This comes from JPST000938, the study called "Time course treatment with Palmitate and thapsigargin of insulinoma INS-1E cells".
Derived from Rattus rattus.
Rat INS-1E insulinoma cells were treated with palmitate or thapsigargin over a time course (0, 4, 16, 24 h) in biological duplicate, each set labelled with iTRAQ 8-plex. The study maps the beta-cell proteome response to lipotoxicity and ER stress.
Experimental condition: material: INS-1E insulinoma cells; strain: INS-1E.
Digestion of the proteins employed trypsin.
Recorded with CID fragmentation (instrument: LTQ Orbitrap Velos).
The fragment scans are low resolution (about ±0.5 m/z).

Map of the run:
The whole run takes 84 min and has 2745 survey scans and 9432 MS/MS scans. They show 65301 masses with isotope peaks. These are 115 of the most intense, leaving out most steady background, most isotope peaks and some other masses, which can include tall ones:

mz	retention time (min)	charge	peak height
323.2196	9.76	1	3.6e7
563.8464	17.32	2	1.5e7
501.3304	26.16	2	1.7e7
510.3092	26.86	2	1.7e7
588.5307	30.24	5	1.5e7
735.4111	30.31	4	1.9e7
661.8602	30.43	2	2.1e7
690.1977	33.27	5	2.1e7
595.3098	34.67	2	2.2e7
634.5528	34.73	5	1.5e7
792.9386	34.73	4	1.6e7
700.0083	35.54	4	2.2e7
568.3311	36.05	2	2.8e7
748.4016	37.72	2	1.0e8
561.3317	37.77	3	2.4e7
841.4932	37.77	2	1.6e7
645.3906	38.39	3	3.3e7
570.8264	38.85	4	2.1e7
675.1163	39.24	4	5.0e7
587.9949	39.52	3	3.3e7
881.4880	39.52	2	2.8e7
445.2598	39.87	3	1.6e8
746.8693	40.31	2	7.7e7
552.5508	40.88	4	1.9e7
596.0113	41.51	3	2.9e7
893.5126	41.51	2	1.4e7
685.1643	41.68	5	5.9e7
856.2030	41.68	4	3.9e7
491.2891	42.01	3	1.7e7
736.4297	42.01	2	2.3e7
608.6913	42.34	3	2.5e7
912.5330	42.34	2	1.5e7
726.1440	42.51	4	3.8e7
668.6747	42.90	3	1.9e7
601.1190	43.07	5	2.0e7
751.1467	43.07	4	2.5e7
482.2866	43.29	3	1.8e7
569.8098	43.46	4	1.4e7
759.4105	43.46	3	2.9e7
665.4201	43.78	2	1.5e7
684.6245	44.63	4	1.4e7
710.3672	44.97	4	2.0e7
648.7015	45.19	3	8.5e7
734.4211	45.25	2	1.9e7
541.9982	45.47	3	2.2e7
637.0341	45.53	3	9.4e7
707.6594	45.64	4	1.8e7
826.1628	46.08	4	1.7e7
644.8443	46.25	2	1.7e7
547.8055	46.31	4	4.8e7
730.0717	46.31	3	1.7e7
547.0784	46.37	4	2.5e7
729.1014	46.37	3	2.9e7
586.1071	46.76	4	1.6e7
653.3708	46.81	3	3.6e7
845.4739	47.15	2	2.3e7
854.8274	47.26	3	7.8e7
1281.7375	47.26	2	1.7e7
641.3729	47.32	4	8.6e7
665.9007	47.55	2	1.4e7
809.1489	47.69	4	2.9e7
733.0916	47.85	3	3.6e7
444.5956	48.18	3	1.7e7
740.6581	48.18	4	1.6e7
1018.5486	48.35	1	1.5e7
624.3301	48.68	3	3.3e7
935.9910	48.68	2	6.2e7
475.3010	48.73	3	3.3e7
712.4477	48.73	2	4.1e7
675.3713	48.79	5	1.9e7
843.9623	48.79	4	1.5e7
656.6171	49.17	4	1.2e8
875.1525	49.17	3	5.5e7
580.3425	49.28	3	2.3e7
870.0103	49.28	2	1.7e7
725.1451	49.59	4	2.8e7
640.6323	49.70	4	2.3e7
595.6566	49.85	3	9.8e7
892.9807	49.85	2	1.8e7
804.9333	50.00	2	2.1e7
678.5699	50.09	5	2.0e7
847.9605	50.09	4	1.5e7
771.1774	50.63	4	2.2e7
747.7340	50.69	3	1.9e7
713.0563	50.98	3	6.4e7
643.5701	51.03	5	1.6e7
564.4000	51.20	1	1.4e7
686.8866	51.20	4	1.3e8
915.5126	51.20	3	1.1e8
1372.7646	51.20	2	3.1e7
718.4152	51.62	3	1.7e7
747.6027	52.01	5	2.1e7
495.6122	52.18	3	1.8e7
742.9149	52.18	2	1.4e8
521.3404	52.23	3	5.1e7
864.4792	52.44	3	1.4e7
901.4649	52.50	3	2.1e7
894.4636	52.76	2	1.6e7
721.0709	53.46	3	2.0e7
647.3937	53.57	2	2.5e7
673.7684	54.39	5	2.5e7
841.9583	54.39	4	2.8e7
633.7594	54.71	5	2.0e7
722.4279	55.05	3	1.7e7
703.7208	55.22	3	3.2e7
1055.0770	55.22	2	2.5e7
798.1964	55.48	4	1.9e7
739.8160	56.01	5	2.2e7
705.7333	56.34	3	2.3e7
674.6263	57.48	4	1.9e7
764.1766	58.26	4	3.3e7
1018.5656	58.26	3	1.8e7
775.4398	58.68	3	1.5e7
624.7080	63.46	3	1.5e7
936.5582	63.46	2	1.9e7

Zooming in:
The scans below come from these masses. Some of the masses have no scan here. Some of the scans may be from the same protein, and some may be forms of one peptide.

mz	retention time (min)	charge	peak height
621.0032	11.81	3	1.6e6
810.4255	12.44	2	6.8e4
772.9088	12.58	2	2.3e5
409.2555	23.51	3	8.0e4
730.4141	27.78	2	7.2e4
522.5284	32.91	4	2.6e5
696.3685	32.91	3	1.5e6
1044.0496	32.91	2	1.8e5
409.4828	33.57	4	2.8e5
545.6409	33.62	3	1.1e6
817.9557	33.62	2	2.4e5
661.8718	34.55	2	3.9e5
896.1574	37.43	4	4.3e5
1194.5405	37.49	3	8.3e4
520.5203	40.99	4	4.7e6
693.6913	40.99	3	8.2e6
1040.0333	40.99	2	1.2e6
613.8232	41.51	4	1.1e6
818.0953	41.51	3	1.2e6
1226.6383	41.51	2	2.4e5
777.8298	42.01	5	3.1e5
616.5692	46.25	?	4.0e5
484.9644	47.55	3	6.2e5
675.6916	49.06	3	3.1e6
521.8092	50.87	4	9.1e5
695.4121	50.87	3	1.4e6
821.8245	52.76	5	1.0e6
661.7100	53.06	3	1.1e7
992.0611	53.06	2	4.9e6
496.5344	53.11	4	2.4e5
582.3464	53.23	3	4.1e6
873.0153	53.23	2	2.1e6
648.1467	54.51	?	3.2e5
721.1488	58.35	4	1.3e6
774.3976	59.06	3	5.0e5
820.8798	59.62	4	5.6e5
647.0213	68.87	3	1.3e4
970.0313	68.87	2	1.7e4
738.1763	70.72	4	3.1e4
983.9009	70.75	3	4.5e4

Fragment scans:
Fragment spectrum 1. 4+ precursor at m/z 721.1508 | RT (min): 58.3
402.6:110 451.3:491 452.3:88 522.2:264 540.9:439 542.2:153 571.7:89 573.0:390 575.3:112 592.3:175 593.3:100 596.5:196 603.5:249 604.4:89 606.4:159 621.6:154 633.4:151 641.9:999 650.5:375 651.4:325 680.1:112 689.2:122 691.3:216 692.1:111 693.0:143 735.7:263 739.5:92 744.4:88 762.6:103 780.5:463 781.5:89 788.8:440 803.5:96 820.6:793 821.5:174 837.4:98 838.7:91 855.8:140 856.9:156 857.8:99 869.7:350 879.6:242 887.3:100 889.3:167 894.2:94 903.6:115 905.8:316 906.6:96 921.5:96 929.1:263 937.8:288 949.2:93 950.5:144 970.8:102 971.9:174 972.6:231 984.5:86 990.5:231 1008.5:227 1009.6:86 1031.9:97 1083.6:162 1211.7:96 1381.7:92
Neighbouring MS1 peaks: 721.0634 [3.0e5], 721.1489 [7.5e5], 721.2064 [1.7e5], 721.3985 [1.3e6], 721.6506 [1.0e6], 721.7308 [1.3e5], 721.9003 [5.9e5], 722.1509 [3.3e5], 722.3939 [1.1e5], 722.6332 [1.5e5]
Ions assigned:
- 803.5: y6+
- 402.6: y6++
- 573.0: y9++ +LLD
- 735.7: y12++ +PLD
- 820.6: y14++ +GI
- 889.3: y15++ +H
- 937.8: y16++ +P
- 592.3: b3+ +(+304.21)-GTE
- 921.5: b6+ +DIT
- 1008.5: b7+ +S
- 650.5: b10++ +PHG
- 869.7: b14++
- 990.5: b7-H2O+
- 903.6: b6-H2O+ or b22+++
- 1031.9: y18++ or y8+
- 1009.6: b7+ isotope
ID: (+304.21)-GTEDITSPHGIPLDLLDRVM(+15.99)IIR
How sure: 0.99
Protein: RuvB-like 1 (Ruvbl1, P60123, Rattus norvegicus)

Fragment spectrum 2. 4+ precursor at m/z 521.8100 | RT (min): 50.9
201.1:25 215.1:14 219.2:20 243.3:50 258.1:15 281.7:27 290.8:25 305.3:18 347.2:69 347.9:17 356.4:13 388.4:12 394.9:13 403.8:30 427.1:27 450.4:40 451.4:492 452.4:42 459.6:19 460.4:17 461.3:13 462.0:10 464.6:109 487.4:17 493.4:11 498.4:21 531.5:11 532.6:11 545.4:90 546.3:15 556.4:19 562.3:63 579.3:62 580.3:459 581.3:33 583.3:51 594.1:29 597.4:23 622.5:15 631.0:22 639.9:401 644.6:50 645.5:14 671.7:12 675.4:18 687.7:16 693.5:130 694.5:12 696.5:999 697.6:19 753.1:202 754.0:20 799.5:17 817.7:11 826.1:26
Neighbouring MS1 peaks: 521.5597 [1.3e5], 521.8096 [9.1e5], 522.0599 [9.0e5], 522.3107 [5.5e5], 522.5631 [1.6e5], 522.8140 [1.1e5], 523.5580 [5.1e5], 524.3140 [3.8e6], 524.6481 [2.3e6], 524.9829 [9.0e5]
Ions assigned:
- 451.4: y1+ +K(+304.21)
- 580.3: y2+ +E
- 290.8: y2++
- 693.5: y3+ +L
- 403.8: y4++ +L
- 583.3: b7++
- 639.9: b8++ +L
- 696.5: b9++ +L
- 753.1: b10++ +L
- 562.3: y2-H2O+
- 631.0: b8-H2O++
- 452.4: y1+ isotope
- 581.3: y2+ isotope
- 694.5: y3+ isotope
ID: (+304.21)-DRYLPDTLLLEK(+304.21)
How sure: 0.99
Protein: Catechol O-methyltransferase (Comt, P22734, Rattus norvegicus)

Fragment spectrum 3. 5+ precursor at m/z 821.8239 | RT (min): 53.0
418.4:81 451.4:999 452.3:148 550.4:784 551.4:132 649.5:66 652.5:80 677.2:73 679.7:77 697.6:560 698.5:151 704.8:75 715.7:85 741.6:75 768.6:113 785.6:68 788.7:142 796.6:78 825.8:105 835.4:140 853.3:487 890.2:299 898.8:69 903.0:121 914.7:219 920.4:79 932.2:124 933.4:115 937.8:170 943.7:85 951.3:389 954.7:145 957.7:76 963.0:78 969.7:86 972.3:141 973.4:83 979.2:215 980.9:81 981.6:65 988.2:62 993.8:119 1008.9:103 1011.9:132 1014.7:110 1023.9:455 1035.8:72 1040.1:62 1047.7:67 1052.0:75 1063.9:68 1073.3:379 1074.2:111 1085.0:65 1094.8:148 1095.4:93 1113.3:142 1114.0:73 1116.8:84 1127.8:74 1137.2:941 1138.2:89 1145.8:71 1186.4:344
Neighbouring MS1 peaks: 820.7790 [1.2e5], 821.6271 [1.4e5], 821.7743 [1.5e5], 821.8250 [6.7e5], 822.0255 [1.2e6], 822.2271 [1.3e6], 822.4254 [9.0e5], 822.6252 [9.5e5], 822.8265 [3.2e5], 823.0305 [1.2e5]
Ions assigned:
- 451.4: y1+ +K(+304.21)
- 550.4: y2+ +V
- 697.6: y3+ +F
- 768.6: y4+ +A
- 825.8: y5+ +G
- 954.7: y6+ +E
- 1095.4: y24+++
- 418.4: b1+ +(+304.21)-L
- 988.2: b15++
- 1023.9: b16++ +A
- 1073.3: b17++ +V
- 932.2: b20+++ +SEK(+304.21)
- 1008.9: b22+++ +DD
- 1137.2: b26+++
- 979.2: b15-H2O++
- 1014.7: b16-H2O++
- 937.8: b14++ or y11++
- 1116.8: b18++ or y15++
- 452.3: y1+ isotope
- 551.4: y2+ isotope
- 698.5: y3+ isotope
ID: (+304.21)-LAFGESLM(+15.99)THAM(+15.99)TFTAVSEK(+304.21)DDQEGAFVK(+304.21)
How sure: 0.98
Protein: Bleomycin hydrolase (Blmh, P70645, Rattus norvegicus)

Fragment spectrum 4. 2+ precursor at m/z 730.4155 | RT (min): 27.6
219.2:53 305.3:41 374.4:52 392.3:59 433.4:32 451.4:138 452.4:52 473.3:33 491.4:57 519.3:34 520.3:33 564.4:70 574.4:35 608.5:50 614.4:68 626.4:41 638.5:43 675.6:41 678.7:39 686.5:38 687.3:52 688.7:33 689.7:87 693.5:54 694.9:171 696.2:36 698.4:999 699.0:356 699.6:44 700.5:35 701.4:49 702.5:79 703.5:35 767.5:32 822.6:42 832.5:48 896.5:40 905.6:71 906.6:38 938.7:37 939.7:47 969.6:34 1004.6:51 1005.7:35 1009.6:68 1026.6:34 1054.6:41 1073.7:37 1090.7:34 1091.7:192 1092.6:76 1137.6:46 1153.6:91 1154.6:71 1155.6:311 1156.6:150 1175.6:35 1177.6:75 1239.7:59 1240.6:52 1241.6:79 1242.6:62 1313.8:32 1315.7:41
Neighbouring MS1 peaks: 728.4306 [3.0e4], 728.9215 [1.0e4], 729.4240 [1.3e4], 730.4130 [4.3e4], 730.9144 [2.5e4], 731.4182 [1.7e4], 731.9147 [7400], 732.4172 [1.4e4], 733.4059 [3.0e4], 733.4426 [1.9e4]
Ions assigned:
- 451.4: y1+ +K(+304.21)
- 564.4: y2+ +L
- 693.5: y3+ +E
- 822.6: y4+ +E
- 969.6: y5+ +M(+15.99)
- 392.3: b1+ +(+304.21)-S
- 491.4: b2+ +V
- 638.5: b3+ +M(+15.99)
- 767.5: b4+ +E
- 896.5: b5+ +E
- 1009.6: b6+ +L
- 433.4: y1-H2O+
- 473.3: b2-H2O+
- 452.4: y1+ isotope
ID: (+304.21)-SVM(+15.99)EELK(+304.21)
How sure: 0.90
Protein: Protein mago nashi homolog (Magoh, Q27W02, Rattus norvegicus)

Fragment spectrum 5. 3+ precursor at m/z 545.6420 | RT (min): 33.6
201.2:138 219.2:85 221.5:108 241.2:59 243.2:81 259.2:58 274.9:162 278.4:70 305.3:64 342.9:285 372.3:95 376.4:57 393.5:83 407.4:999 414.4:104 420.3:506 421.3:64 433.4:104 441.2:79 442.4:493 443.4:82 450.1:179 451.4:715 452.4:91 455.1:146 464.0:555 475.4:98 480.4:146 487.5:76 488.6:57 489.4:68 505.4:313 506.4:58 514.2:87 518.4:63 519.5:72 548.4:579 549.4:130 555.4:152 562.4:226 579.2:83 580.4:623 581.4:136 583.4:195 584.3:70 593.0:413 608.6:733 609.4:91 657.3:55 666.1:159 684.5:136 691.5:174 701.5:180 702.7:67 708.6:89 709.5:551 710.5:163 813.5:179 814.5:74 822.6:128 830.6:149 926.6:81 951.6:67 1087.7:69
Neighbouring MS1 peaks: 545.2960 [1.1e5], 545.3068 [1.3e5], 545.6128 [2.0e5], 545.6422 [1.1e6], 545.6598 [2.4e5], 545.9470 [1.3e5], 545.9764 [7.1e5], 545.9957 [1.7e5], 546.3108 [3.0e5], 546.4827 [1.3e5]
Ions assigned:
- 451.4: y1+ +K(+304.21)
- 580.4: y2+ +E
- 709.5: y3+ +E
- 822.6: y4+ +L
- 951.6: y5+ +E
- 442.4: b1+ +(+304.21)-H
- 555.4: b2+ +L
- 278.4: b2++
- 684.5: b3+ +E
- 342.9: b3++
- 813.5: b4+ +E
- 407.4: b4++
- 926.6: b5+ +L
- 464.0: b5++
- 593.0: b7++ +EE
- 433.4: y1-H2O+
- 562.4: y2-H2O+
- 691.5: y3-H2O+
- 519.5: b6-H2O++
- 414.4: a1+
- 443.4: b1+ isotope
- 452.4: y1+ isotope
- 581.4: y2+ isotope
- 710.5: y3+ isotope
- 814.5: b4+ isotope
ID: (+304.21)-HLEELEEK(+304.21)
How sure: 0.99
Protein: G3BP stress granule assembly factor 2 (G3bp2, A0ABK0L449, Rattus norvegicus)

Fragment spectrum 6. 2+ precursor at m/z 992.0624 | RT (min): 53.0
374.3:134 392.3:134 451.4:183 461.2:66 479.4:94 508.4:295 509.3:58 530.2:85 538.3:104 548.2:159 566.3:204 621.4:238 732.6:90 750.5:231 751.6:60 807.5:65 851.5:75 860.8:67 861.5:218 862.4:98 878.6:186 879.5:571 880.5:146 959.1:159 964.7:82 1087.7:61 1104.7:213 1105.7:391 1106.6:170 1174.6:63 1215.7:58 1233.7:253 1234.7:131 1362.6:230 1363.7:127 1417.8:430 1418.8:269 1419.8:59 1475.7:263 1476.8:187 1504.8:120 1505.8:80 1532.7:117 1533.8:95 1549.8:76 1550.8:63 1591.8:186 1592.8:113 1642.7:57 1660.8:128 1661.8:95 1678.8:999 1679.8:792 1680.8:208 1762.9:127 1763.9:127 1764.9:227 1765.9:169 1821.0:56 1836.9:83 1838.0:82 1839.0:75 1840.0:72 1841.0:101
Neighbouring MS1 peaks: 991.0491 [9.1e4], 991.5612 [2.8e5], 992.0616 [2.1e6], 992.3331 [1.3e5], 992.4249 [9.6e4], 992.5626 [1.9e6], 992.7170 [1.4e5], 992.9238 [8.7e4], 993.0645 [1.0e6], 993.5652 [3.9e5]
Ions assigned:
- 451.4: y1+ +K(+304.21)
- 508.4: y2+ +G
- 621.4: y3+ +L
- 750.5: y4+ +E
- 878.6: y5+ +Q
- 1104.7: y7+ +IL
- 1417.8: y10+ +PSE
- 1504.8: y11+ +S
- 1591.8: y12+ +S
- 392.3: b1+ +(+304.21)-S
- 479.4: b2+ +S
- 566.3: b3+ +S
- 879.5: b6+ +PSE
- 1105.7: b8+ +IL
- 1362.6: b10+ +QE
- 1475.7: b11+ +L
- 1532.7: b12+ +G
- 461.2: b2-H2O+
- 548.2: b3-H2O+
- 538.3: a3+
- 851.5: a6+
- 861.5: y5-NH3+ or b6-H2O+
- 1233.7: b9+ or y8+
- 509.3: y2+ isotope
- 751.6: y4+ isotope
- 880.5: b6+ isotope
- 1106.6: b8+ isotope
- 1363.7: b10+ isotope
- 1418.8: y10+ isotope
- 1476.8: b11+ isotope
- 1505.8: y11+ isotope
- 1533.8: b12+ isotope
- 1592.8: y12+ isotope
ID: (+304.21)-SSSPSEILQELGK(+304.21)
How sure: 0.99
Protein: Glutaminase kidney isoform, mitochondrial (Gls, P13264, Rattus norvegicus)

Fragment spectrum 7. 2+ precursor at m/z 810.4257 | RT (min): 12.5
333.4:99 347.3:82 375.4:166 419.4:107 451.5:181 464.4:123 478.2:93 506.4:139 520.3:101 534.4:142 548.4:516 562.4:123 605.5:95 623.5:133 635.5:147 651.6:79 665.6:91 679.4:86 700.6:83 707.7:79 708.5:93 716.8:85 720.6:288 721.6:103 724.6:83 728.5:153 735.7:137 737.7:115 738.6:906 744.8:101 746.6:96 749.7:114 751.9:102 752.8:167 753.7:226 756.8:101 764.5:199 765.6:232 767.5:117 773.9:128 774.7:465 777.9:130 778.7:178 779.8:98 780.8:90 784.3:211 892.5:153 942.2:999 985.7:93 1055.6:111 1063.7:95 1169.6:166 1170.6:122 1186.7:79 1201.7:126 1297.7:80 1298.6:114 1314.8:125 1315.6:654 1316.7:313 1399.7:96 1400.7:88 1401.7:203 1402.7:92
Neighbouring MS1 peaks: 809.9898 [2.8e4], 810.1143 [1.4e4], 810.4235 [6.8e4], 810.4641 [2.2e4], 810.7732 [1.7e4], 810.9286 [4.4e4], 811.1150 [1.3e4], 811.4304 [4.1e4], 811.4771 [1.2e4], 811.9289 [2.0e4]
Ions assigned:
- 451.5: y1+ +K(+304.21)
- 728.5: y3+ +YN
- 985.7: y5+ +EQ
- 1201.7: y7+ +SE
- 419.4: b1+ +(+304.21)-N
- 506.4: b2+ +S
- 635.5: b3+ +E
- 764.5: b4+ +E
- 892.5: b5+ +Q
- 1055.6: b6+ +Y
- 1169.6: b7+ +N
- 548.4: y2-NH3+
- 1170.6: b7+ isotope
ID: (+304.21)-NSEEQYNK(+304.21)
How sure: 0.99
Protein: Exosome RNA helicase MTR4 (Mtrex, A0A8I5ZXU0, Rattus norvegicus)

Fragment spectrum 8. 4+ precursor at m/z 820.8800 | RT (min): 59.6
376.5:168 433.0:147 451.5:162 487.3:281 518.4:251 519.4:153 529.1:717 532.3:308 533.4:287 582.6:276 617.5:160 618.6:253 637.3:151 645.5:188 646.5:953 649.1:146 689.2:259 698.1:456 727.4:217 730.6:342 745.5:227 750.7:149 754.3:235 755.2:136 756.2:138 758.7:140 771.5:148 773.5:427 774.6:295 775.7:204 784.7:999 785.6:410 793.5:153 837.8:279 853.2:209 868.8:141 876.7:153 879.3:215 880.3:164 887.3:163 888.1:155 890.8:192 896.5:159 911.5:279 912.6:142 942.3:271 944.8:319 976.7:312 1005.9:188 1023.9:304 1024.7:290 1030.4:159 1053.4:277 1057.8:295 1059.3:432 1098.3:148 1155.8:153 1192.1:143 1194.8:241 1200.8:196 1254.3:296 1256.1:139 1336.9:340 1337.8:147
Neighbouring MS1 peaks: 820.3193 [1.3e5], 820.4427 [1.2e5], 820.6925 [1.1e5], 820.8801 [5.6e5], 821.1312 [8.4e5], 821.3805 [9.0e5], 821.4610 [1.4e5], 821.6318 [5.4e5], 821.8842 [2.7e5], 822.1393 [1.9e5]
Ions assigned: none
ID: not identified

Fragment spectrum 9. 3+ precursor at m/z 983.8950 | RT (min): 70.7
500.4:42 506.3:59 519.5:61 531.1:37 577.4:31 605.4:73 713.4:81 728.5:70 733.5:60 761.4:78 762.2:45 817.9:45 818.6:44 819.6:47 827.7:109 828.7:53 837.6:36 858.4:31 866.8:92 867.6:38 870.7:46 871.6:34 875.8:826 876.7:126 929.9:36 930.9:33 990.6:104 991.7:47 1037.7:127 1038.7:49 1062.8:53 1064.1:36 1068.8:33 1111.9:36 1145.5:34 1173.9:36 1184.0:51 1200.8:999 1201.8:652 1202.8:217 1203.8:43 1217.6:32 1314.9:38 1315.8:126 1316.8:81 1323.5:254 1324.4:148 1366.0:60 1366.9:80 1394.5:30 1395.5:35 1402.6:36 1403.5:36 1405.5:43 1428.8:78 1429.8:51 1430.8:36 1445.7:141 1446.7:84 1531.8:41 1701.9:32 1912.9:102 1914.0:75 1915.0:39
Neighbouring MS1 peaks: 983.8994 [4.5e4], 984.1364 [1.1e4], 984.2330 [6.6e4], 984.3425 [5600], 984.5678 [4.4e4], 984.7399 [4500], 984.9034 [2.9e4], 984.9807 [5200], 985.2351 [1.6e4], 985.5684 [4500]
Ions assigned:
- 500.4: y4+
- 728.5: y6+ +VE
- 827.7: y7+ +V
- 990.6: y8+ +Y
- 1200.8: y10+ +PL
- 1315.8: y11+ +D
- 1428.8: y12+ +L
- 1701.9: y15+ +SGE
- 1912.9: y17+ +PN
- 506.3: b2+ +(+304.21)-SN
- 605.4: b3+ +V
- 1037.7: b4+ +K(+304.21)
- 519.5: b4++
- 875.8: b11++
- 1111.9: b15++
- 866.8: b11-H2O++
- 577.4: a3+
- 828.7: y7+ isotope
- 991.7: y8+ isotope
- 1038.7: b4+ isotope
- 1201.8: y10+ isotope
- 1316.8: y11+ isotope
- 1429.8: y12+ isotope
- 1914.0: y17+ isotope
ID: (+304.21)-SNVK(+304.21)PNSGELDPLYVVEVLLR
How sure: 0.99
Protein: Exosome RNA helicase MTR4 (Mtrex, A0A8I5ZXU0, Rattus norvegicus)

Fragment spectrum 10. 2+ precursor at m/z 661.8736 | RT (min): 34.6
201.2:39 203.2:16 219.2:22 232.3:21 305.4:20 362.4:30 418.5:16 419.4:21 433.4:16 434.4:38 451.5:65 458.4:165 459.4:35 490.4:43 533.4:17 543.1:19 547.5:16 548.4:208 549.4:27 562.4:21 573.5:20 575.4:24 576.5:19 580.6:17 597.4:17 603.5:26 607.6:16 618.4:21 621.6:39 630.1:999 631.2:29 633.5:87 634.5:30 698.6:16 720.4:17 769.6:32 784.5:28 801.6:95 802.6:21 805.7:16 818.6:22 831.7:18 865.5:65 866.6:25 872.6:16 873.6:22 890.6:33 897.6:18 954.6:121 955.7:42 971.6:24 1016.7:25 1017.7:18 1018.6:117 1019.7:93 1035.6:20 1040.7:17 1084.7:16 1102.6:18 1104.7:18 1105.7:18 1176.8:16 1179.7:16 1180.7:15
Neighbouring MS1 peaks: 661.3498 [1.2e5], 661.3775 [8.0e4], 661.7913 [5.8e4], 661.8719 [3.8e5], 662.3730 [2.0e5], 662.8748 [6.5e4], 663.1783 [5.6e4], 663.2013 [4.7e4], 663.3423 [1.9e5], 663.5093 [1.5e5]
Ions assigned:
- 458.4: y4+
- 573.5: y5+ +D
- 362.4: b1+ +(+304.21)-G
- 490.4: b2+ +Q
- 603.5: b3+ +I
- 865.5: b5+ +M(+15.99)D
- 1018.6: b7-NH3+
- 575.4: a3+
- 459.4: y4+ isotope
- 866.6: b5+ isotope
- 1019.7: b7-NH3+ isotope
ID: (+304.21)-GQIM(+15.99)DAVIR
How sure: 0.90
Protein: Catechol O-methyltransferase (Comt, P22734, Rattus norvegicus)

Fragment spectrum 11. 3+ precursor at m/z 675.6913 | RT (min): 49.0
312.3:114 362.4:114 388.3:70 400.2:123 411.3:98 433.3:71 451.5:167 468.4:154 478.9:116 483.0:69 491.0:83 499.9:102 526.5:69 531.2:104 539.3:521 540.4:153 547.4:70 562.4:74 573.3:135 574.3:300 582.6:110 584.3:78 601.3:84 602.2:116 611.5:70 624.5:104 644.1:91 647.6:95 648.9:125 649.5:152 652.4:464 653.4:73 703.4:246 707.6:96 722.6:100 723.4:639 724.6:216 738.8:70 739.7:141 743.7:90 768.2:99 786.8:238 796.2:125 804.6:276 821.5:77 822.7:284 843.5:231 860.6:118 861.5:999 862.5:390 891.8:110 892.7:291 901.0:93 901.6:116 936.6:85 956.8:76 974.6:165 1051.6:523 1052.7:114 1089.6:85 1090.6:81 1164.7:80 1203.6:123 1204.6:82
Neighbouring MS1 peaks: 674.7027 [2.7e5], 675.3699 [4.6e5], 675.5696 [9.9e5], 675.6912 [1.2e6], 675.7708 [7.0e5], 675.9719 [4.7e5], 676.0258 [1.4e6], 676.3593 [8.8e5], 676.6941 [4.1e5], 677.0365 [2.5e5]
Ions assigned:
- 312.3: y2+ +HR
- 411.3: y3+ +V
- 574.3: y4+ +Y
- 703.4: y5+ +E
- 861.5: y7+ +GT
- 974.6: y8+ +L
- 1089.6: y9+ +D
- 1203.6: y10+ +N
- 468.4: b1+ +(+304.21)-Y
- 539.3: b2+ +A
- 723.4: b4+ +IA
- 822.7: b5+ +V
- 936.6: b6+ +N
- 1051.6: b7+ +D
- 526.5: b7++
- 1164.7: b8+ +L
- 611.5: b9++ +G
- 843.5: y7-H2O+
- 624.5: a3+
- 804.6: b5-H2O+ or y6+
- 540.4: b2+ isotope
- 724.6: b4+ isotope
- 862.5: y7+ isotope
- 1052.7: b7+ isotope
- 1204.6: y10+ isotope
ID: (+304.21)-YAIAVNDLGTEYVHR
How sure: 0.99
Protein: Glutaminase kidney isoform, mitochondrial (Gls, P13264, Rattus norvegicus)

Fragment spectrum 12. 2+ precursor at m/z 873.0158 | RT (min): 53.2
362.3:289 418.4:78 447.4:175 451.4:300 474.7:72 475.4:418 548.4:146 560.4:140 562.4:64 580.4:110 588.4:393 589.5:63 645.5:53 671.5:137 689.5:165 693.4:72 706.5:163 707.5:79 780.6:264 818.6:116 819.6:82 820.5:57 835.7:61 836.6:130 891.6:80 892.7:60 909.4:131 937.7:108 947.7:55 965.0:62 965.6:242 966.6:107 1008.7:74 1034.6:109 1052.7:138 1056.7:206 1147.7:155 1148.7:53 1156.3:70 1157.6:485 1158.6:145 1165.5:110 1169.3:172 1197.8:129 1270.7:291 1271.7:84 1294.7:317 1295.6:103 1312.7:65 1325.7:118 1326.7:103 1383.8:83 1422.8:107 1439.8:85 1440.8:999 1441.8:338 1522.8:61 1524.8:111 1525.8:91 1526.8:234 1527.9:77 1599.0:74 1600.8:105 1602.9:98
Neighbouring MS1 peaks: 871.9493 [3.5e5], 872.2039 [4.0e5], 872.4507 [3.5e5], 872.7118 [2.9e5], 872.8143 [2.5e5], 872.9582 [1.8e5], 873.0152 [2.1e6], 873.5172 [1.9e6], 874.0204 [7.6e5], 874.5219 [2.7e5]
Ions assigned:
- 451.4: y1+ +K(+304.21)
- 580.4: y2+ +E
- 693.4: y3+ +L
- 780.6: y4+ +S
- 909.4: y5+ +E
- 1056.7: y6+ +F
- 1157.6: y7+ +T
- 1270.7: y8+ +I
- 1383.8: y9+ +L
- 362.3: b1+ +(+304.21)-G
- 475.4: b2+ +L
- 588.4: b3+ +I
- 689.5: b4+ +T
- 836.6: b5+ +F
- 965.6: b6+ +E
- 1052.7: b7+ +S
- 1294.7: b9+ +LE
- 562.4: y2-H2O+
- 891.6: y5-H2O+
- 671.5: b4-H2O+
- 818.6: b5-H2O+
- 947.7: b6-H2O+
- 1034.6: b7-H2O+
- 1147.7: b8-H2O+
- 447.4: a2+
- 560.4: a3+
- 937.7: a6+
- 589.5: b3+ isotope
- 966.6: b6+ isotope
- 1148.7: b8-H2O+ isotope
- 1158.6: y7+ isotope
- 1271.7: y8+ isotope
- 1295.6: b9+ isotope
ID: (+304.21)-GLITFESLEK(+304.21)
How sure: 0.99
Protein: Plasminogen receptor (KT) (Plgrkt, D4ACN8, Rattus norvegicus)

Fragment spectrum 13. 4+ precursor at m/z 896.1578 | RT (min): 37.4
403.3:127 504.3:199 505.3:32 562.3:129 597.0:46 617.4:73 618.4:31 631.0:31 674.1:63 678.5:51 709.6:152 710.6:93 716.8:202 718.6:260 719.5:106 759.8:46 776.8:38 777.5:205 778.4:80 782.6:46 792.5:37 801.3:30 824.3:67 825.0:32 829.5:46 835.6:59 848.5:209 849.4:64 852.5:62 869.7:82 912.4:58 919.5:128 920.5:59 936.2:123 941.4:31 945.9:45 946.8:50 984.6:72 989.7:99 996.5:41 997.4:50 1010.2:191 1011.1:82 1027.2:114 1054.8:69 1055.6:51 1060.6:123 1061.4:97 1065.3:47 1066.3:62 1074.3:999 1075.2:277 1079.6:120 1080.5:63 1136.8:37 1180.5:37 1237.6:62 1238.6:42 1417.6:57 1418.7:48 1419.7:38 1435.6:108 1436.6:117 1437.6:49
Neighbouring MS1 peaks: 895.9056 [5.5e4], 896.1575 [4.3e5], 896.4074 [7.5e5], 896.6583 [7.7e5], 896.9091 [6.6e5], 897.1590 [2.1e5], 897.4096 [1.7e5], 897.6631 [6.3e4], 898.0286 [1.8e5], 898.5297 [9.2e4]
Ions assigned:
- 403.3: y4+
- 504.3: y5+ +T
- 617.4: y6+ +I
- 777.5: y7+ +C(+57.02)
- 848.5: y8+ +A
- 919.5: y9+ +A
- 1079.6: y10+ +C(+57.02)
- 1180.5: y11+ +T
- 1237.6: y12+ +G
- 1435.6: y14+ +PT
- 718.6: y14++
- 562.3: b3+ +(+304.21)-AAD
- 869.7: b6+ +AHV
- 984.6: b7+ +D
- 1055.6: b8+ +A
- 597.0: b9++ +H
- 678.5: b10++ +Y
- 1010.2: b15++
- 1074.3: b16++ +Q
- 716.8: b16+++
- 936.2: b23+++
- 1027.2: b25+++ +C(+57.02)I
- 1060.6: b26+++ +T
- 505.3: y5+ isotope
- 618.4: y6+ isotope
- 778.4: y7+ isotope
- 849.4: y8+ isotope
- 920.5: y9+ isotope
- 1080.5: y10+ isotope
- 1238.6: y12+ isotope
- 1436.6: y14+ isotope
ID: (+304.21)-AADAHVDAHYYEQNEQPTGTC(+57.02)AAC(+57.02)ITGGNR
How sure: 0.99
Protein: Adenosine kinase (Adk, Q64640, Rattus norvegicus)

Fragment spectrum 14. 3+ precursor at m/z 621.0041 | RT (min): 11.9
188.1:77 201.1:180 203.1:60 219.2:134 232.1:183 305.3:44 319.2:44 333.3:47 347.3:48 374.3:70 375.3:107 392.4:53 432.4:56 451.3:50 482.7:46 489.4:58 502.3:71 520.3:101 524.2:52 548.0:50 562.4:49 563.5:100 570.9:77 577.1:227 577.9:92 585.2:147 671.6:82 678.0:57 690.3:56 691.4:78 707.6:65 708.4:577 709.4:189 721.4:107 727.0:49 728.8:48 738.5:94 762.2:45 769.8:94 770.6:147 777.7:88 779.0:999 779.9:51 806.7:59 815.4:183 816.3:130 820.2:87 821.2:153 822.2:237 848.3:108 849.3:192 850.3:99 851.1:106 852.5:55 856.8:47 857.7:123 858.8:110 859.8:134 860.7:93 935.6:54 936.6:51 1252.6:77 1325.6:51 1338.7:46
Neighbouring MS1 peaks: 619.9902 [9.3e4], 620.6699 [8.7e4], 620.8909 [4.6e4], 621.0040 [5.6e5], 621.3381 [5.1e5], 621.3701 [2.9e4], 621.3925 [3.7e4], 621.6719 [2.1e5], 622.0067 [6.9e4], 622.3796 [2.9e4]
Ions assigned: none
ID: none found

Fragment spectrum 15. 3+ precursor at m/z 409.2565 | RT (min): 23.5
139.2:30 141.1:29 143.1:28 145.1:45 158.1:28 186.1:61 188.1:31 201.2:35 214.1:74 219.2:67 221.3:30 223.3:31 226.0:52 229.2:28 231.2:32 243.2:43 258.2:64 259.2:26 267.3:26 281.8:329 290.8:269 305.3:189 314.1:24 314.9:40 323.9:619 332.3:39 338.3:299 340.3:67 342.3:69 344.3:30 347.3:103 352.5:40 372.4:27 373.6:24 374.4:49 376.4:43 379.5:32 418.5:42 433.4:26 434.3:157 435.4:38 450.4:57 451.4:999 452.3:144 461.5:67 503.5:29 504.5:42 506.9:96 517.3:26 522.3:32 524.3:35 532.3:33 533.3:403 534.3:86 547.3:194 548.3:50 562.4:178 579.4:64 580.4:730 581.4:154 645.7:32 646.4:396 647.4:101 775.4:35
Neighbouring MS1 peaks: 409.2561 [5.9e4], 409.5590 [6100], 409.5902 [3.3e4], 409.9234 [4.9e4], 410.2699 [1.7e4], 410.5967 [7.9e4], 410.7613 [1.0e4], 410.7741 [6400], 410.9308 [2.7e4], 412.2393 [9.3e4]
Ions assigned: none
ID: none found

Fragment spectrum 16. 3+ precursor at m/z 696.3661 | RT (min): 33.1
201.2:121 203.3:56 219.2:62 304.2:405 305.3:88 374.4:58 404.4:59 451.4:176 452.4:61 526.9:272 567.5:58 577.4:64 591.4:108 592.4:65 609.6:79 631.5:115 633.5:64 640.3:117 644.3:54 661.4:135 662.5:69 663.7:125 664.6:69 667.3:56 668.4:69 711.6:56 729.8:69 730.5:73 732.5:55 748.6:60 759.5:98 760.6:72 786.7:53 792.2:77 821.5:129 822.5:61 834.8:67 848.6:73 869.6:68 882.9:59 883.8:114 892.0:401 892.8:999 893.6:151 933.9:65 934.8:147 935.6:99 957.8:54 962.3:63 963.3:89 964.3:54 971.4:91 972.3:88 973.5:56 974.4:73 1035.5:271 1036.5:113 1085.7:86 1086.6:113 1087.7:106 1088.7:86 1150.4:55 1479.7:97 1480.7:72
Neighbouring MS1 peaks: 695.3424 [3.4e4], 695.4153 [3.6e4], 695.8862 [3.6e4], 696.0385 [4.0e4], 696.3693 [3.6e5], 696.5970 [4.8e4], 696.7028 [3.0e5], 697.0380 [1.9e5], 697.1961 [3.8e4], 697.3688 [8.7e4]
Ions assigned:
- 304.2: y2+ +ER
- 661.4: y5+ +NQD
- 821.5: y6+ +C(+57.02)
- 1035.5: y8+ +TI
- 792.2: y10++ +K(+304.21)D
- 848.6: y11++ +I
- 526.9: b4++
- 577.4: b5++ +T
- 892.8: b10++
- 644.3: y5-NH3+
- 883.8: b10-H2O++
- 662.5: y5+ isotope
- 822.5: y6+ isotope
- 1036.5: y8+ isotope
ID: (+304.21)-SIK(+304.21)DTIC(+57.02)NQDER
How sure: 0.99
Protein: Coronin (Coro1c, A6J220, Rattus norvegicus)

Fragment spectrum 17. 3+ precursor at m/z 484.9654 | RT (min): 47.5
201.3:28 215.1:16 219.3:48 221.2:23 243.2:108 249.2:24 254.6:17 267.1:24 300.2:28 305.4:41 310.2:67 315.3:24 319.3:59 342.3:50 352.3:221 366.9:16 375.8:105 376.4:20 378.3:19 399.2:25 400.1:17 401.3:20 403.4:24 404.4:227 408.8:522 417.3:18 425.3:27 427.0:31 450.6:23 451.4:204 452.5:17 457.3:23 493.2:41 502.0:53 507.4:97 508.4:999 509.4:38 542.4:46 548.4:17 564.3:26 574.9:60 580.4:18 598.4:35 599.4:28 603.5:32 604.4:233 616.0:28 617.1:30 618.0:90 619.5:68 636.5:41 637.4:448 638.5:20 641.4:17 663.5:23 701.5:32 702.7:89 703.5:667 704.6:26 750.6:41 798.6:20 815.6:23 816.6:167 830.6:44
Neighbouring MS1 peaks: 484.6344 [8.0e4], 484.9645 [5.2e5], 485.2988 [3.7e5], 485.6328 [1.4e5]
Ions assigned:
- 451.4: y1+ +K(+304.21)
- 508.4: y2+ +G
- 637.4: y3+ +E
- 750.6: y4+ +L
- 375.8: y4++
- 404.4: b1+ +(+304.21)-V
- 604.4: b3+ +AE
- 703.5: b4+ +V
- 352.3: b4++
- 816.6: b5+ +L
- 408.8: b5++
- 619.5: y3-H2O+
- 798.6: b5-H2O+
- 452.5: y1+ isotope
- 509.4: y2+ isotope
- 638.5: y3+ isotope
- 704.6: b4+ isotope
ID: (+304.21)-VAEVLEGK(+304.21)
How sure: 0.99
Protein: Alanyl-tRNA editing protein Aarsd1 (Aarsd1, Q5XI97, Rattus norvegicus)

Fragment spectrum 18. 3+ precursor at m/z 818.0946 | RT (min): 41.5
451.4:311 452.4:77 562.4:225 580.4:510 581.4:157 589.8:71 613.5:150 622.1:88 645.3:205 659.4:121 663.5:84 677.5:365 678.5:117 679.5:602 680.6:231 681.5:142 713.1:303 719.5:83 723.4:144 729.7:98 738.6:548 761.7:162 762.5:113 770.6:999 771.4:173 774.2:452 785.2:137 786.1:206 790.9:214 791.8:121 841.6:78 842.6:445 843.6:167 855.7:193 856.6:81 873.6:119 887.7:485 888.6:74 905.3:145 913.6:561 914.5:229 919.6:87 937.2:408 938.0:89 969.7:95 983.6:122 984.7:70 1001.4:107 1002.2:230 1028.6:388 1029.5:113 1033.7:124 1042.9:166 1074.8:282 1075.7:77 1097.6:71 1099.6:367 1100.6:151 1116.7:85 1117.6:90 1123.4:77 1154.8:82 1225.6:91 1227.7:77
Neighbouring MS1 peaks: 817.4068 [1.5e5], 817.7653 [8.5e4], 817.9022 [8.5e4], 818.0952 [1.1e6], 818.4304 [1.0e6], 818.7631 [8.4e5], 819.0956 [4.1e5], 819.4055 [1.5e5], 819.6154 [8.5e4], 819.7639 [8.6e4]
Ions assigned:
- 451.4: y1+ +K(+304.21)
- 580.4: y2+ +E
- 679.5: y3+ +V
- 842.6: y4+ +Y
- 913.6: y5+ +A
- 1028.6: y6+ +D
- 1099.6: y7+ +A
- 1227.7: y8+ +Q
- 723.4: b3+ +(+304.21)-M(+15.99)RD
- 983.6: b5+ +FI
- 1097.6: b6+ +N
- 1225.6: b7+ +Q
- 613.5: b7++
- 677.5: b8++ +Q
- 713.1: b9++ +A
- 770.6: b10++ +D
- 887.7: b12++ +AY
- 937.2: b13++ +V
- 562.4: y2-H2O+
- 1001.4: y14++ or b14++
- 581.4: y2+ isotope
- 680.6: y3+ isotope
- 843.6: y4+ isotope
- 914.5: y5+ isotope
- 984.7: b5+ isotope
- 1029.5: y6+ isotope
- 1100.6: y7+ isotope
ID: (+304.21)-M(+15.99)RDFINQQADAYVEK(+304.21)
How sure: 0.99
Protein: Secretogranin-3 (Scg3, P47868, Rattus norvegicus)

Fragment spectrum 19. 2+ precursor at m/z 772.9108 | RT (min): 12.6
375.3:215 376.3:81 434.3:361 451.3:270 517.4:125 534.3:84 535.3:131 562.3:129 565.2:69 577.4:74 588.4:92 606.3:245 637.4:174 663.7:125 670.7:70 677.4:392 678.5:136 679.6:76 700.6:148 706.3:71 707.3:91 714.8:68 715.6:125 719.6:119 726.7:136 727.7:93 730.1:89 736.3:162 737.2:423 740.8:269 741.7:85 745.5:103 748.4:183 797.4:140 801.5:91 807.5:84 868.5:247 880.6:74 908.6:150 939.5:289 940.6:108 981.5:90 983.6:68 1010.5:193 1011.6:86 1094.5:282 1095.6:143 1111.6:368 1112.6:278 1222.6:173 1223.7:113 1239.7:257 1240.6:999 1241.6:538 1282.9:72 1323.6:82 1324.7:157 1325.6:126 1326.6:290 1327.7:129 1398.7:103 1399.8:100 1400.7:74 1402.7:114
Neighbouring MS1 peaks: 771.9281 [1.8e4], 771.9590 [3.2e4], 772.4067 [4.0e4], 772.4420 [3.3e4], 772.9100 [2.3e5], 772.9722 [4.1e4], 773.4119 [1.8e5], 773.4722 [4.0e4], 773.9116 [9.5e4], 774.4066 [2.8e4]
Ions assigned:
- 451.3: y1+ +K(+304.21)
- 637.4: y3+ +GE
- 797.4: y4+ +C(+57.02)
- 868.5: y5+ +A
- 939.5: y6+ +A
- 1010.5: y7+ +A
- 1111.6: y8+ +T
- 434.3: b1+ +(+304.21)-E
- 535.3: b2+ +T
- 606.3: b3+ +A
- 677.4: b4+ +A
- 748.4: b5+ +A
- 908.6: b6+ +C(+57.02)
- 1094.5: b8+ +GE
- 562.3: y2-H2O+
- 517.4: b2-H2O+
- 588.4: b3-H2O+
- 880.6: a6+
- 678.5: b4+ isotope
- 940.6: y6+ isotope
- 1011.6: y7+ isotope
- 1095.6: b8+ isotope
- 1112.6: y8+ isotope
ID: (+304.21)-ETAAAC(+57.02)GEK(+304.21)
How sure: 0.99
Protein: Translin (Tsn, E9PT79, Rattus norvegicus)

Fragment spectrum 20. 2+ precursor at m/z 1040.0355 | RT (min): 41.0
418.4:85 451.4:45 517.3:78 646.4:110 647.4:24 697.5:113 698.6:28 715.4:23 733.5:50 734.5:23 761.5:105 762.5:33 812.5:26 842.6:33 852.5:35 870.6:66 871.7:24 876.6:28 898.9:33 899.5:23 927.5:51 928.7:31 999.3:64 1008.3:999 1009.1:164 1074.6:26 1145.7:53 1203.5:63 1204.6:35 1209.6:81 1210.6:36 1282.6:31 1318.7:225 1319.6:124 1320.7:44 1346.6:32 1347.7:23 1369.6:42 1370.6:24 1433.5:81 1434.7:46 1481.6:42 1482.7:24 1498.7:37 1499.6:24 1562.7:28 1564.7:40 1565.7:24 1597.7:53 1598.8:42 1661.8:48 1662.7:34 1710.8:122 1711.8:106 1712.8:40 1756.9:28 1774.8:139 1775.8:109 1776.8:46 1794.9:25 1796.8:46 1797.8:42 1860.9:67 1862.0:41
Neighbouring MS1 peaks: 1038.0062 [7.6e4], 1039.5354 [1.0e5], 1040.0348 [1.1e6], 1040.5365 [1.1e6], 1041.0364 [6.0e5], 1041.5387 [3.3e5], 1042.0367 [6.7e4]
Ions assigned:
- 451.4: y1+ +K(+304.21)
- 761.5: y3+ +YM(+15.99)
- 876.6: y4+ +D
- 1209.6: y7+ +GFE
- 1346.6: y8+ +H
- 1433.5: y9+ +S
- 1562.7: y10+ +E
- 1661.8: y11+ +V
- 418.4: b1+ +(+304.21)-L
- 517.3: b2+ +V
- 646.4: b3+ +E
- 733.5: b4+ +S
- 870.6: b5+ +H
- 927.5: b6+ +G
- 1074.6: b7+ +F
- 1203.5: b8+ +E
- 1318.7: b9+ +D
- 1481.6: b10+ +Y
- 715.4: b4-H2O+
- 852.5: b5-H2O+
- 842.6: a5+
- 899.5: a6+
- 647.4: b3+ isotope
- 734.5: b4+ isotope
- 762.5: y3+ isotope
- 871.7: b5+ isotope
- 1204.6: b8+ isotope
- 1210.6: y7+ isotope
- 1319.6: b9+ isotope
- 1347.7: y8+ isotope
- 1434.7: y9+ isotope
- 1482.7: b10+ isotope
- 1662.7: y11+ isotope
ID: (+304.21)-LVESHGFEDYM(+15.99)K(+304.21)
How sure: 0.99
Protein: Fatty acid-binding protein 5 (Fabp5, P55053, Rattus norvegicus)

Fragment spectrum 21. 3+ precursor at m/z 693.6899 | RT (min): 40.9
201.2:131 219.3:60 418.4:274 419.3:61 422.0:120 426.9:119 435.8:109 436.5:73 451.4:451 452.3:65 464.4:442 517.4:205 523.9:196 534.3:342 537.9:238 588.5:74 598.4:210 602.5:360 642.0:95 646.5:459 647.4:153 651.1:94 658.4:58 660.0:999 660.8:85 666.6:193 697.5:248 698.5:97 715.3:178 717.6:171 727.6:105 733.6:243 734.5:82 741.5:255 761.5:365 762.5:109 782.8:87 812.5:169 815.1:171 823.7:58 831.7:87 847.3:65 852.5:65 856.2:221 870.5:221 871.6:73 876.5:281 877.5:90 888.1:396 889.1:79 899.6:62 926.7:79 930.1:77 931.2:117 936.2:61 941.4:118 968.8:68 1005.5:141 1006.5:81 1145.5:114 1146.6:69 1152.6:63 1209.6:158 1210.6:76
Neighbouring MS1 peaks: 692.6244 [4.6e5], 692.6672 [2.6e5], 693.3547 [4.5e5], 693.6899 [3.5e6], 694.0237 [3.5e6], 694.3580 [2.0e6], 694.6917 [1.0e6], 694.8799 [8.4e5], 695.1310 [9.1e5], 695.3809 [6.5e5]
The same neutral mass as scan 20, at another charge and at about the same time. The peaks in common include scan 20's b2+, b3+, b4+, b5+, y1+, y3+, y4+ and y7+.
Ions assigned:
- 451.4: y1+ +K(+304.21)
- 598.4: y2+ +M(+15.99)
- 761.5: y3+ +Y
- 876.5: y4+ +D
- 1005.5: y5+ +E
- 1152.6: y6+ +F
- 1209.6: y7+ +G
- 717.6: y9++ +SH
- 831.7: y11++ +VE
- 418.4: b1+ +(+304.21)-L
- 517.4: b2+ +V
- 646.5: b3+ +E
- 733.6: b4+ +S
- 870.5: b5+ +H
- 435.8: b5++
- 464.4: b6++ +G
- 537.9: b7++ +F
- 602.5: b8++ +E
- 660.0: b9++ +D
- 741.5: b10++ +Y
- 815.1: b11++ +M(+15.99)
- 852.5: b5-H2O+
- 651.1: b9-H2O++
- 419.3: b1+ isotope
- 452.3: y1+ isotope
- 647.4: b3+ isotope
- 734.5: b4+ isotope
- 762.5: y3+ isotope
- 871.6: b5+ isotope
- 877.5: y4+ isotope
- 1006.5: y5+ isotope
- 1210.6: y7+ isotope
ID: (+304.21)-LVESHGFEDYM(+15.99)K(+304.21)
How sure: 0.99
Protein: Fatty acid-binding protein 5 (Fabp5, P55053, Rattus norvegicus)

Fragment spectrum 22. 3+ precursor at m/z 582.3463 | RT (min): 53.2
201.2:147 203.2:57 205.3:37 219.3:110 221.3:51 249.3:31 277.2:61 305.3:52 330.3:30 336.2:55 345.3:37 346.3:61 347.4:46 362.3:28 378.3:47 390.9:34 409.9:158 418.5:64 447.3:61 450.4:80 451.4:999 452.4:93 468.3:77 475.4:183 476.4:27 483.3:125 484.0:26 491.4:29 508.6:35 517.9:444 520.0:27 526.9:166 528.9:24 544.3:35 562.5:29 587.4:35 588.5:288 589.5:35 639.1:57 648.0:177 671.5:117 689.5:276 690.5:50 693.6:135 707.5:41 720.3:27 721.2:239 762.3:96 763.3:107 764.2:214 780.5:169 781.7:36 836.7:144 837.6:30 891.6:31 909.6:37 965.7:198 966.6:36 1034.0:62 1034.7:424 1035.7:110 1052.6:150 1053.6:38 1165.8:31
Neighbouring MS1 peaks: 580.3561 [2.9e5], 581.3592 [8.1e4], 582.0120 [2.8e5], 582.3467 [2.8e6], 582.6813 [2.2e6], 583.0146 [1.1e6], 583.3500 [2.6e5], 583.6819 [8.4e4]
Same neutral mass as scan 12, in a different charge state and at about the same time. Recurring here: that scan's b4+, b5+, b6+, b7+, y1+, y3+, y4+ and y5+.
Ions assigned:
- 451.4: y1+ +K(+304.21)
- 693.6: y3+ +LE
- 780.5: y4+ +S
- 390.9: y4++
- 909.6: y5+ +E
- 528.9: y6++ +F
- 362.3: b1+ +(+304.21)-G
- 475.4: b2+ +L
- 588.5: b3+ +I
- 689.5: b4+ +T
- 836.7: b5+ +F
- 965.7: b6+ +E
- 483.3: b6++
- 1052.6: b7+ +S
- 526.9: b7++
- 1165.8: b8+ +L
- 648.0: b9++ +E
- 562.5: y2-H2O+
- 891.6: y5-H2O+
- 671.5: b4-H2O+
- 409.9: b5-H2O++
- 1034.7: b7-H2O+
- 517.9: b7-H2O++
- 639.1: b9-H2O++
- 452.4: y1+ isotope
- 476.4: b2+ isotope
- 589.5: b3+ isotope
- 690.5: b4+ isotope
- 781.7: y4+ isotope
- 837.6: b5+ isotope
- 966.6: b6+ isotope
- 1035.7: b7-H2O+ isotope
- 1053.6: b7+ isotope
ID: (+304.21)-GLITFESLEK(+304.21)
How sure: 0.99
Protein: Plasminogen receptor (KT) (Plgrkt, D4ACN8, Rattus norvegicus)

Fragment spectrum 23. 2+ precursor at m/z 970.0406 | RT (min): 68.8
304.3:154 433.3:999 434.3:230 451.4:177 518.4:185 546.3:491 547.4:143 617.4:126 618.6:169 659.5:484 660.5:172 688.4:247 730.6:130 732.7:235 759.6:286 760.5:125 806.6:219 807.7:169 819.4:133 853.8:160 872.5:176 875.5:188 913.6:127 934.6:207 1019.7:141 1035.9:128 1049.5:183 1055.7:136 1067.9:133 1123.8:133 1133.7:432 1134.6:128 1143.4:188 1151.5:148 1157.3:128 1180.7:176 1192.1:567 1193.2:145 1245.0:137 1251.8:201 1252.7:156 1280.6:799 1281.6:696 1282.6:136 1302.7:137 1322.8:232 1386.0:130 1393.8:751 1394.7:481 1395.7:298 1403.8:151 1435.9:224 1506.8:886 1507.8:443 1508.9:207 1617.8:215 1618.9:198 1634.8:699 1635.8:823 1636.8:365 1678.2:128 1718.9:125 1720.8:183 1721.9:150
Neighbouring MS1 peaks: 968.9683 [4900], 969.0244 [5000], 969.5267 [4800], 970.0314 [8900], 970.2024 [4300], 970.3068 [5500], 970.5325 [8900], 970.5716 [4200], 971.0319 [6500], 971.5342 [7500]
Ions assigned:
- 304.3: y2+ +ER
- 617.4: y5+ +LAE
- 688.4: y6+ +A
- 759.6: y7+ +A
- 872.5: y8+ +L
- 1133.7: y10+ +C(+57.02)T
- 1280.6: y11+ +F
- 1393.8: y12+ +I
- 1506.8: y13+ +I
- 546.3: b2+ +(+304.21)-QI
- 659.5: b3+ +I
- 806.6: b4+ +F
- 1180.7: b7+ +C(+57.02)TL
- 1251.8: b8+ +A
- 1322.8: b9+ +A
- 1435.9: b10+ +L
- 518.4: a2+
- 433.3: y3+ or b1+
- 547.4: b2+ isotope
- 660.5: b3+ isotope
- 760.5: y7+ isotope
- 1134.6: y10+ isotope
- 1252.7: b8+ isotope
- 1281.6: y11+ isotope
- 1394.7: y12+ isotope
- 1507.8: y13+ isotope
ID: (+304.21)-QIIFC(+57.02)TLAALAEER
How sure: 0.90
Protein: tRNA (guanine(27)-N(2))-dimethyltransferase (Trmt1l, Q496Z9, Rattus norvegicus)

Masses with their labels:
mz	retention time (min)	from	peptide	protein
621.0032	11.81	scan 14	unknown	-
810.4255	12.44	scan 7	(+304.21)-NSEEQYNK(+304.21)	Mtrex
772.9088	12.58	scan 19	(+304.21)-ETAAAC(+57.02)GEK(+304.21)	Tsn
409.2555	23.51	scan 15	unknown	-
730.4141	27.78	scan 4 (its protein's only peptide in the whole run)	(+304.21)-SVM(+15.99)EELK(+304.21)	Magoh (rests on one peptide)
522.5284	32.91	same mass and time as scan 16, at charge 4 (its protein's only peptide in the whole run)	(+304.21)-SIK(+304.21)DTIC(+57.02)NQDER	Coro1c (rests on one peptide)
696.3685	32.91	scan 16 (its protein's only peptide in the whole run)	(+304.21)-SIK(+304.21)DTIC(+57.02)NQDER	Coro1c (rests on one peptide)
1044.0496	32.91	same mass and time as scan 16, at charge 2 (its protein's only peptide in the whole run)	(+304.21)-SIK(+304.21)DTIC(+57.02)NQDER	Coro1c (rests on one peptide)
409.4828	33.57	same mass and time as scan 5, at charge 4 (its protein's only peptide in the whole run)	(+304.21)-HLEELEEK(+304.21)	G3bp2 (rests on one peptide)
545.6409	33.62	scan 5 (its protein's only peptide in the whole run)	(+304.21)-HLEELEEK(+304.21)	G3bp2 (rests on one peptide)
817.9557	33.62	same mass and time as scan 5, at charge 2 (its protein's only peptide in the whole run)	(+304.21)-HLEELEEK(+304.21)	G3bp2 (rests on one peptide)
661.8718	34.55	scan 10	(+304.21)-GQIM(+15.99)DAVIR	Comt
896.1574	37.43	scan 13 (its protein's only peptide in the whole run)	(+304.21)-AADAHVDAHYYEQNEQPTGTC(+57.02)AAC(+57.02)ITGGNR	Adk (rests on one peptide)
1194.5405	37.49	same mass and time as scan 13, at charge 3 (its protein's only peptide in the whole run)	(+304.21)-AADAHVDAHYYEQNEQPTGTC(+57.02)AAC(+57.02)ITGGNR	Adk (rests on one peptide)
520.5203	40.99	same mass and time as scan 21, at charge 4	(+304.21)-LVESHGFEDYM(+15.99)K(+304.21)	Fabp5
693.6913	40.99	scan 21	(+304.21)-LVESHGFEDYM(+15.99)K(+304.21)	Fabp5
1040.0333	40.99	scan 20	(+304.21)-LVESHGFEDYM(+15.99)K(+304.21)	Fabp5
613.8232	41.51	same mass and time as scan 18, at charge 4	(+304.21)-M(+15.99)RDFINQQADAYVEK(+304.21)	Scg3
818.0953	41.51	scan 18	(+304.21)-M(+15.99)RDFINQQADAYVEK(+304.21)	Scg3
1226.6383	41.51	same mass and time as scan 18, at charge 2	(+304.21)-M(+15.99)RDFINQQADAYVEK(+304.21)	Scg3
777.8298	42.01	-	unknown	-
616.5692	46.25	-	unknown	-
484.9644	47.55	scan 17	(+304.21)-VAEVLEGK(+304.21)	Aarsd1
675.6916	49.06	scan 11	(+304.21)-YAIAVNDLGTEYVHR	Gls
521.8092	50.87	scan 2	(+304.21)-DRYLPDTLLLEK(+304.21)	Comt
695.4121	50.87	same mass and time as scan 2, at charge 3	(+304.21)-DRYLPDTLLLEK(+304.21)	Comt
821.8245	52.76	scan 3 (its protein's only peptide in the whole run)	(+304.21)-LAFGESLM(+15.99)THAM(+15.99)TFTAVSEK(+304.21)DDQEGAFVK(+304.21)	Blmh (rests on one peptide)
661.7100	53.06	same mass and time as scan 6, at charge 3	(+304.21)-SSSPSEILQELGK(+304.21)	Gls
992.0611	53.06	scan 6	(+304.21)-SSSPSEILQELGK(+304.21)	Gls
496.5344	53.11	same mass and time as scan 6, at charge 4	(+304.21)-SSSPSEILQELGK(+304.21)	Gls
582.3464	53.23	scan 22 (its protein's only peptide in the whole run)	(+304.21)-GLITFESLEK(+304.21)	Plgrkt (rests on one peptide)
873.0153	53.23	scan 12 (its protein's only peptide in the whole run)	(+304.21)-GLITFESLEK(+304.21)	Plgrkt (rests on one peptide)
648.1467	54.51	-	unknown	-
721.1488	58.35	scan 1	(+304.21)-GTEDITSPHGIPLDLLDRVM(+15.99)IIR	Ruvbl1
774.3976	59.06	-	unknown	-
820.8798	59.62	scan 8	unknown	-
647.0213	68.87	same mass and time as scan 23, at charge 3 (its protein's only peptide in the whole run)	(+304.21)-QIIFC(+57.02)TLAALAEER	Trmt1l (rests on one peptide)
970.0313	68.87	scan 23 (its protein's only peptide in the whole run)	(+304.21)-QIIFC(+57.02)TLAALAEER	Trmt1l (rests on one peptide)
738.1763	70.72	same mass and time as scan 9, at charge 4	(+304.21)-SNVK(+304.21)PNSGELDPLYVVEVLLR	Mtrex
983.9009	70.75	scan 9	(+304.21)-SNVK(+304.21)PNSGELDPLYVVEVLLR	Mtrex

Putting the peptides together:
- Scans 2 and 10: 2 peptides of Catechol O-methyltransferase (Comt, P22734, Rattus norvegicus). These scans cover residues 90-98 and 188-199 of its 264 residues.
- Scans 6 and 11: 2 peptides of Glutaminase kidney isoform, mitochondrial (Gls, P13264, Rattus norvegicus). These scans cover residues 73-85 and 298-312 of its 674 residues.
- Scans 7 and 9: 2 peptides of Exosome RNA helicase MTR4 (Mtrex, A0A8I5ZXU0, Rattus norvegicus). These scans cover residues 607-614 and 681-701 of its 1109 residues.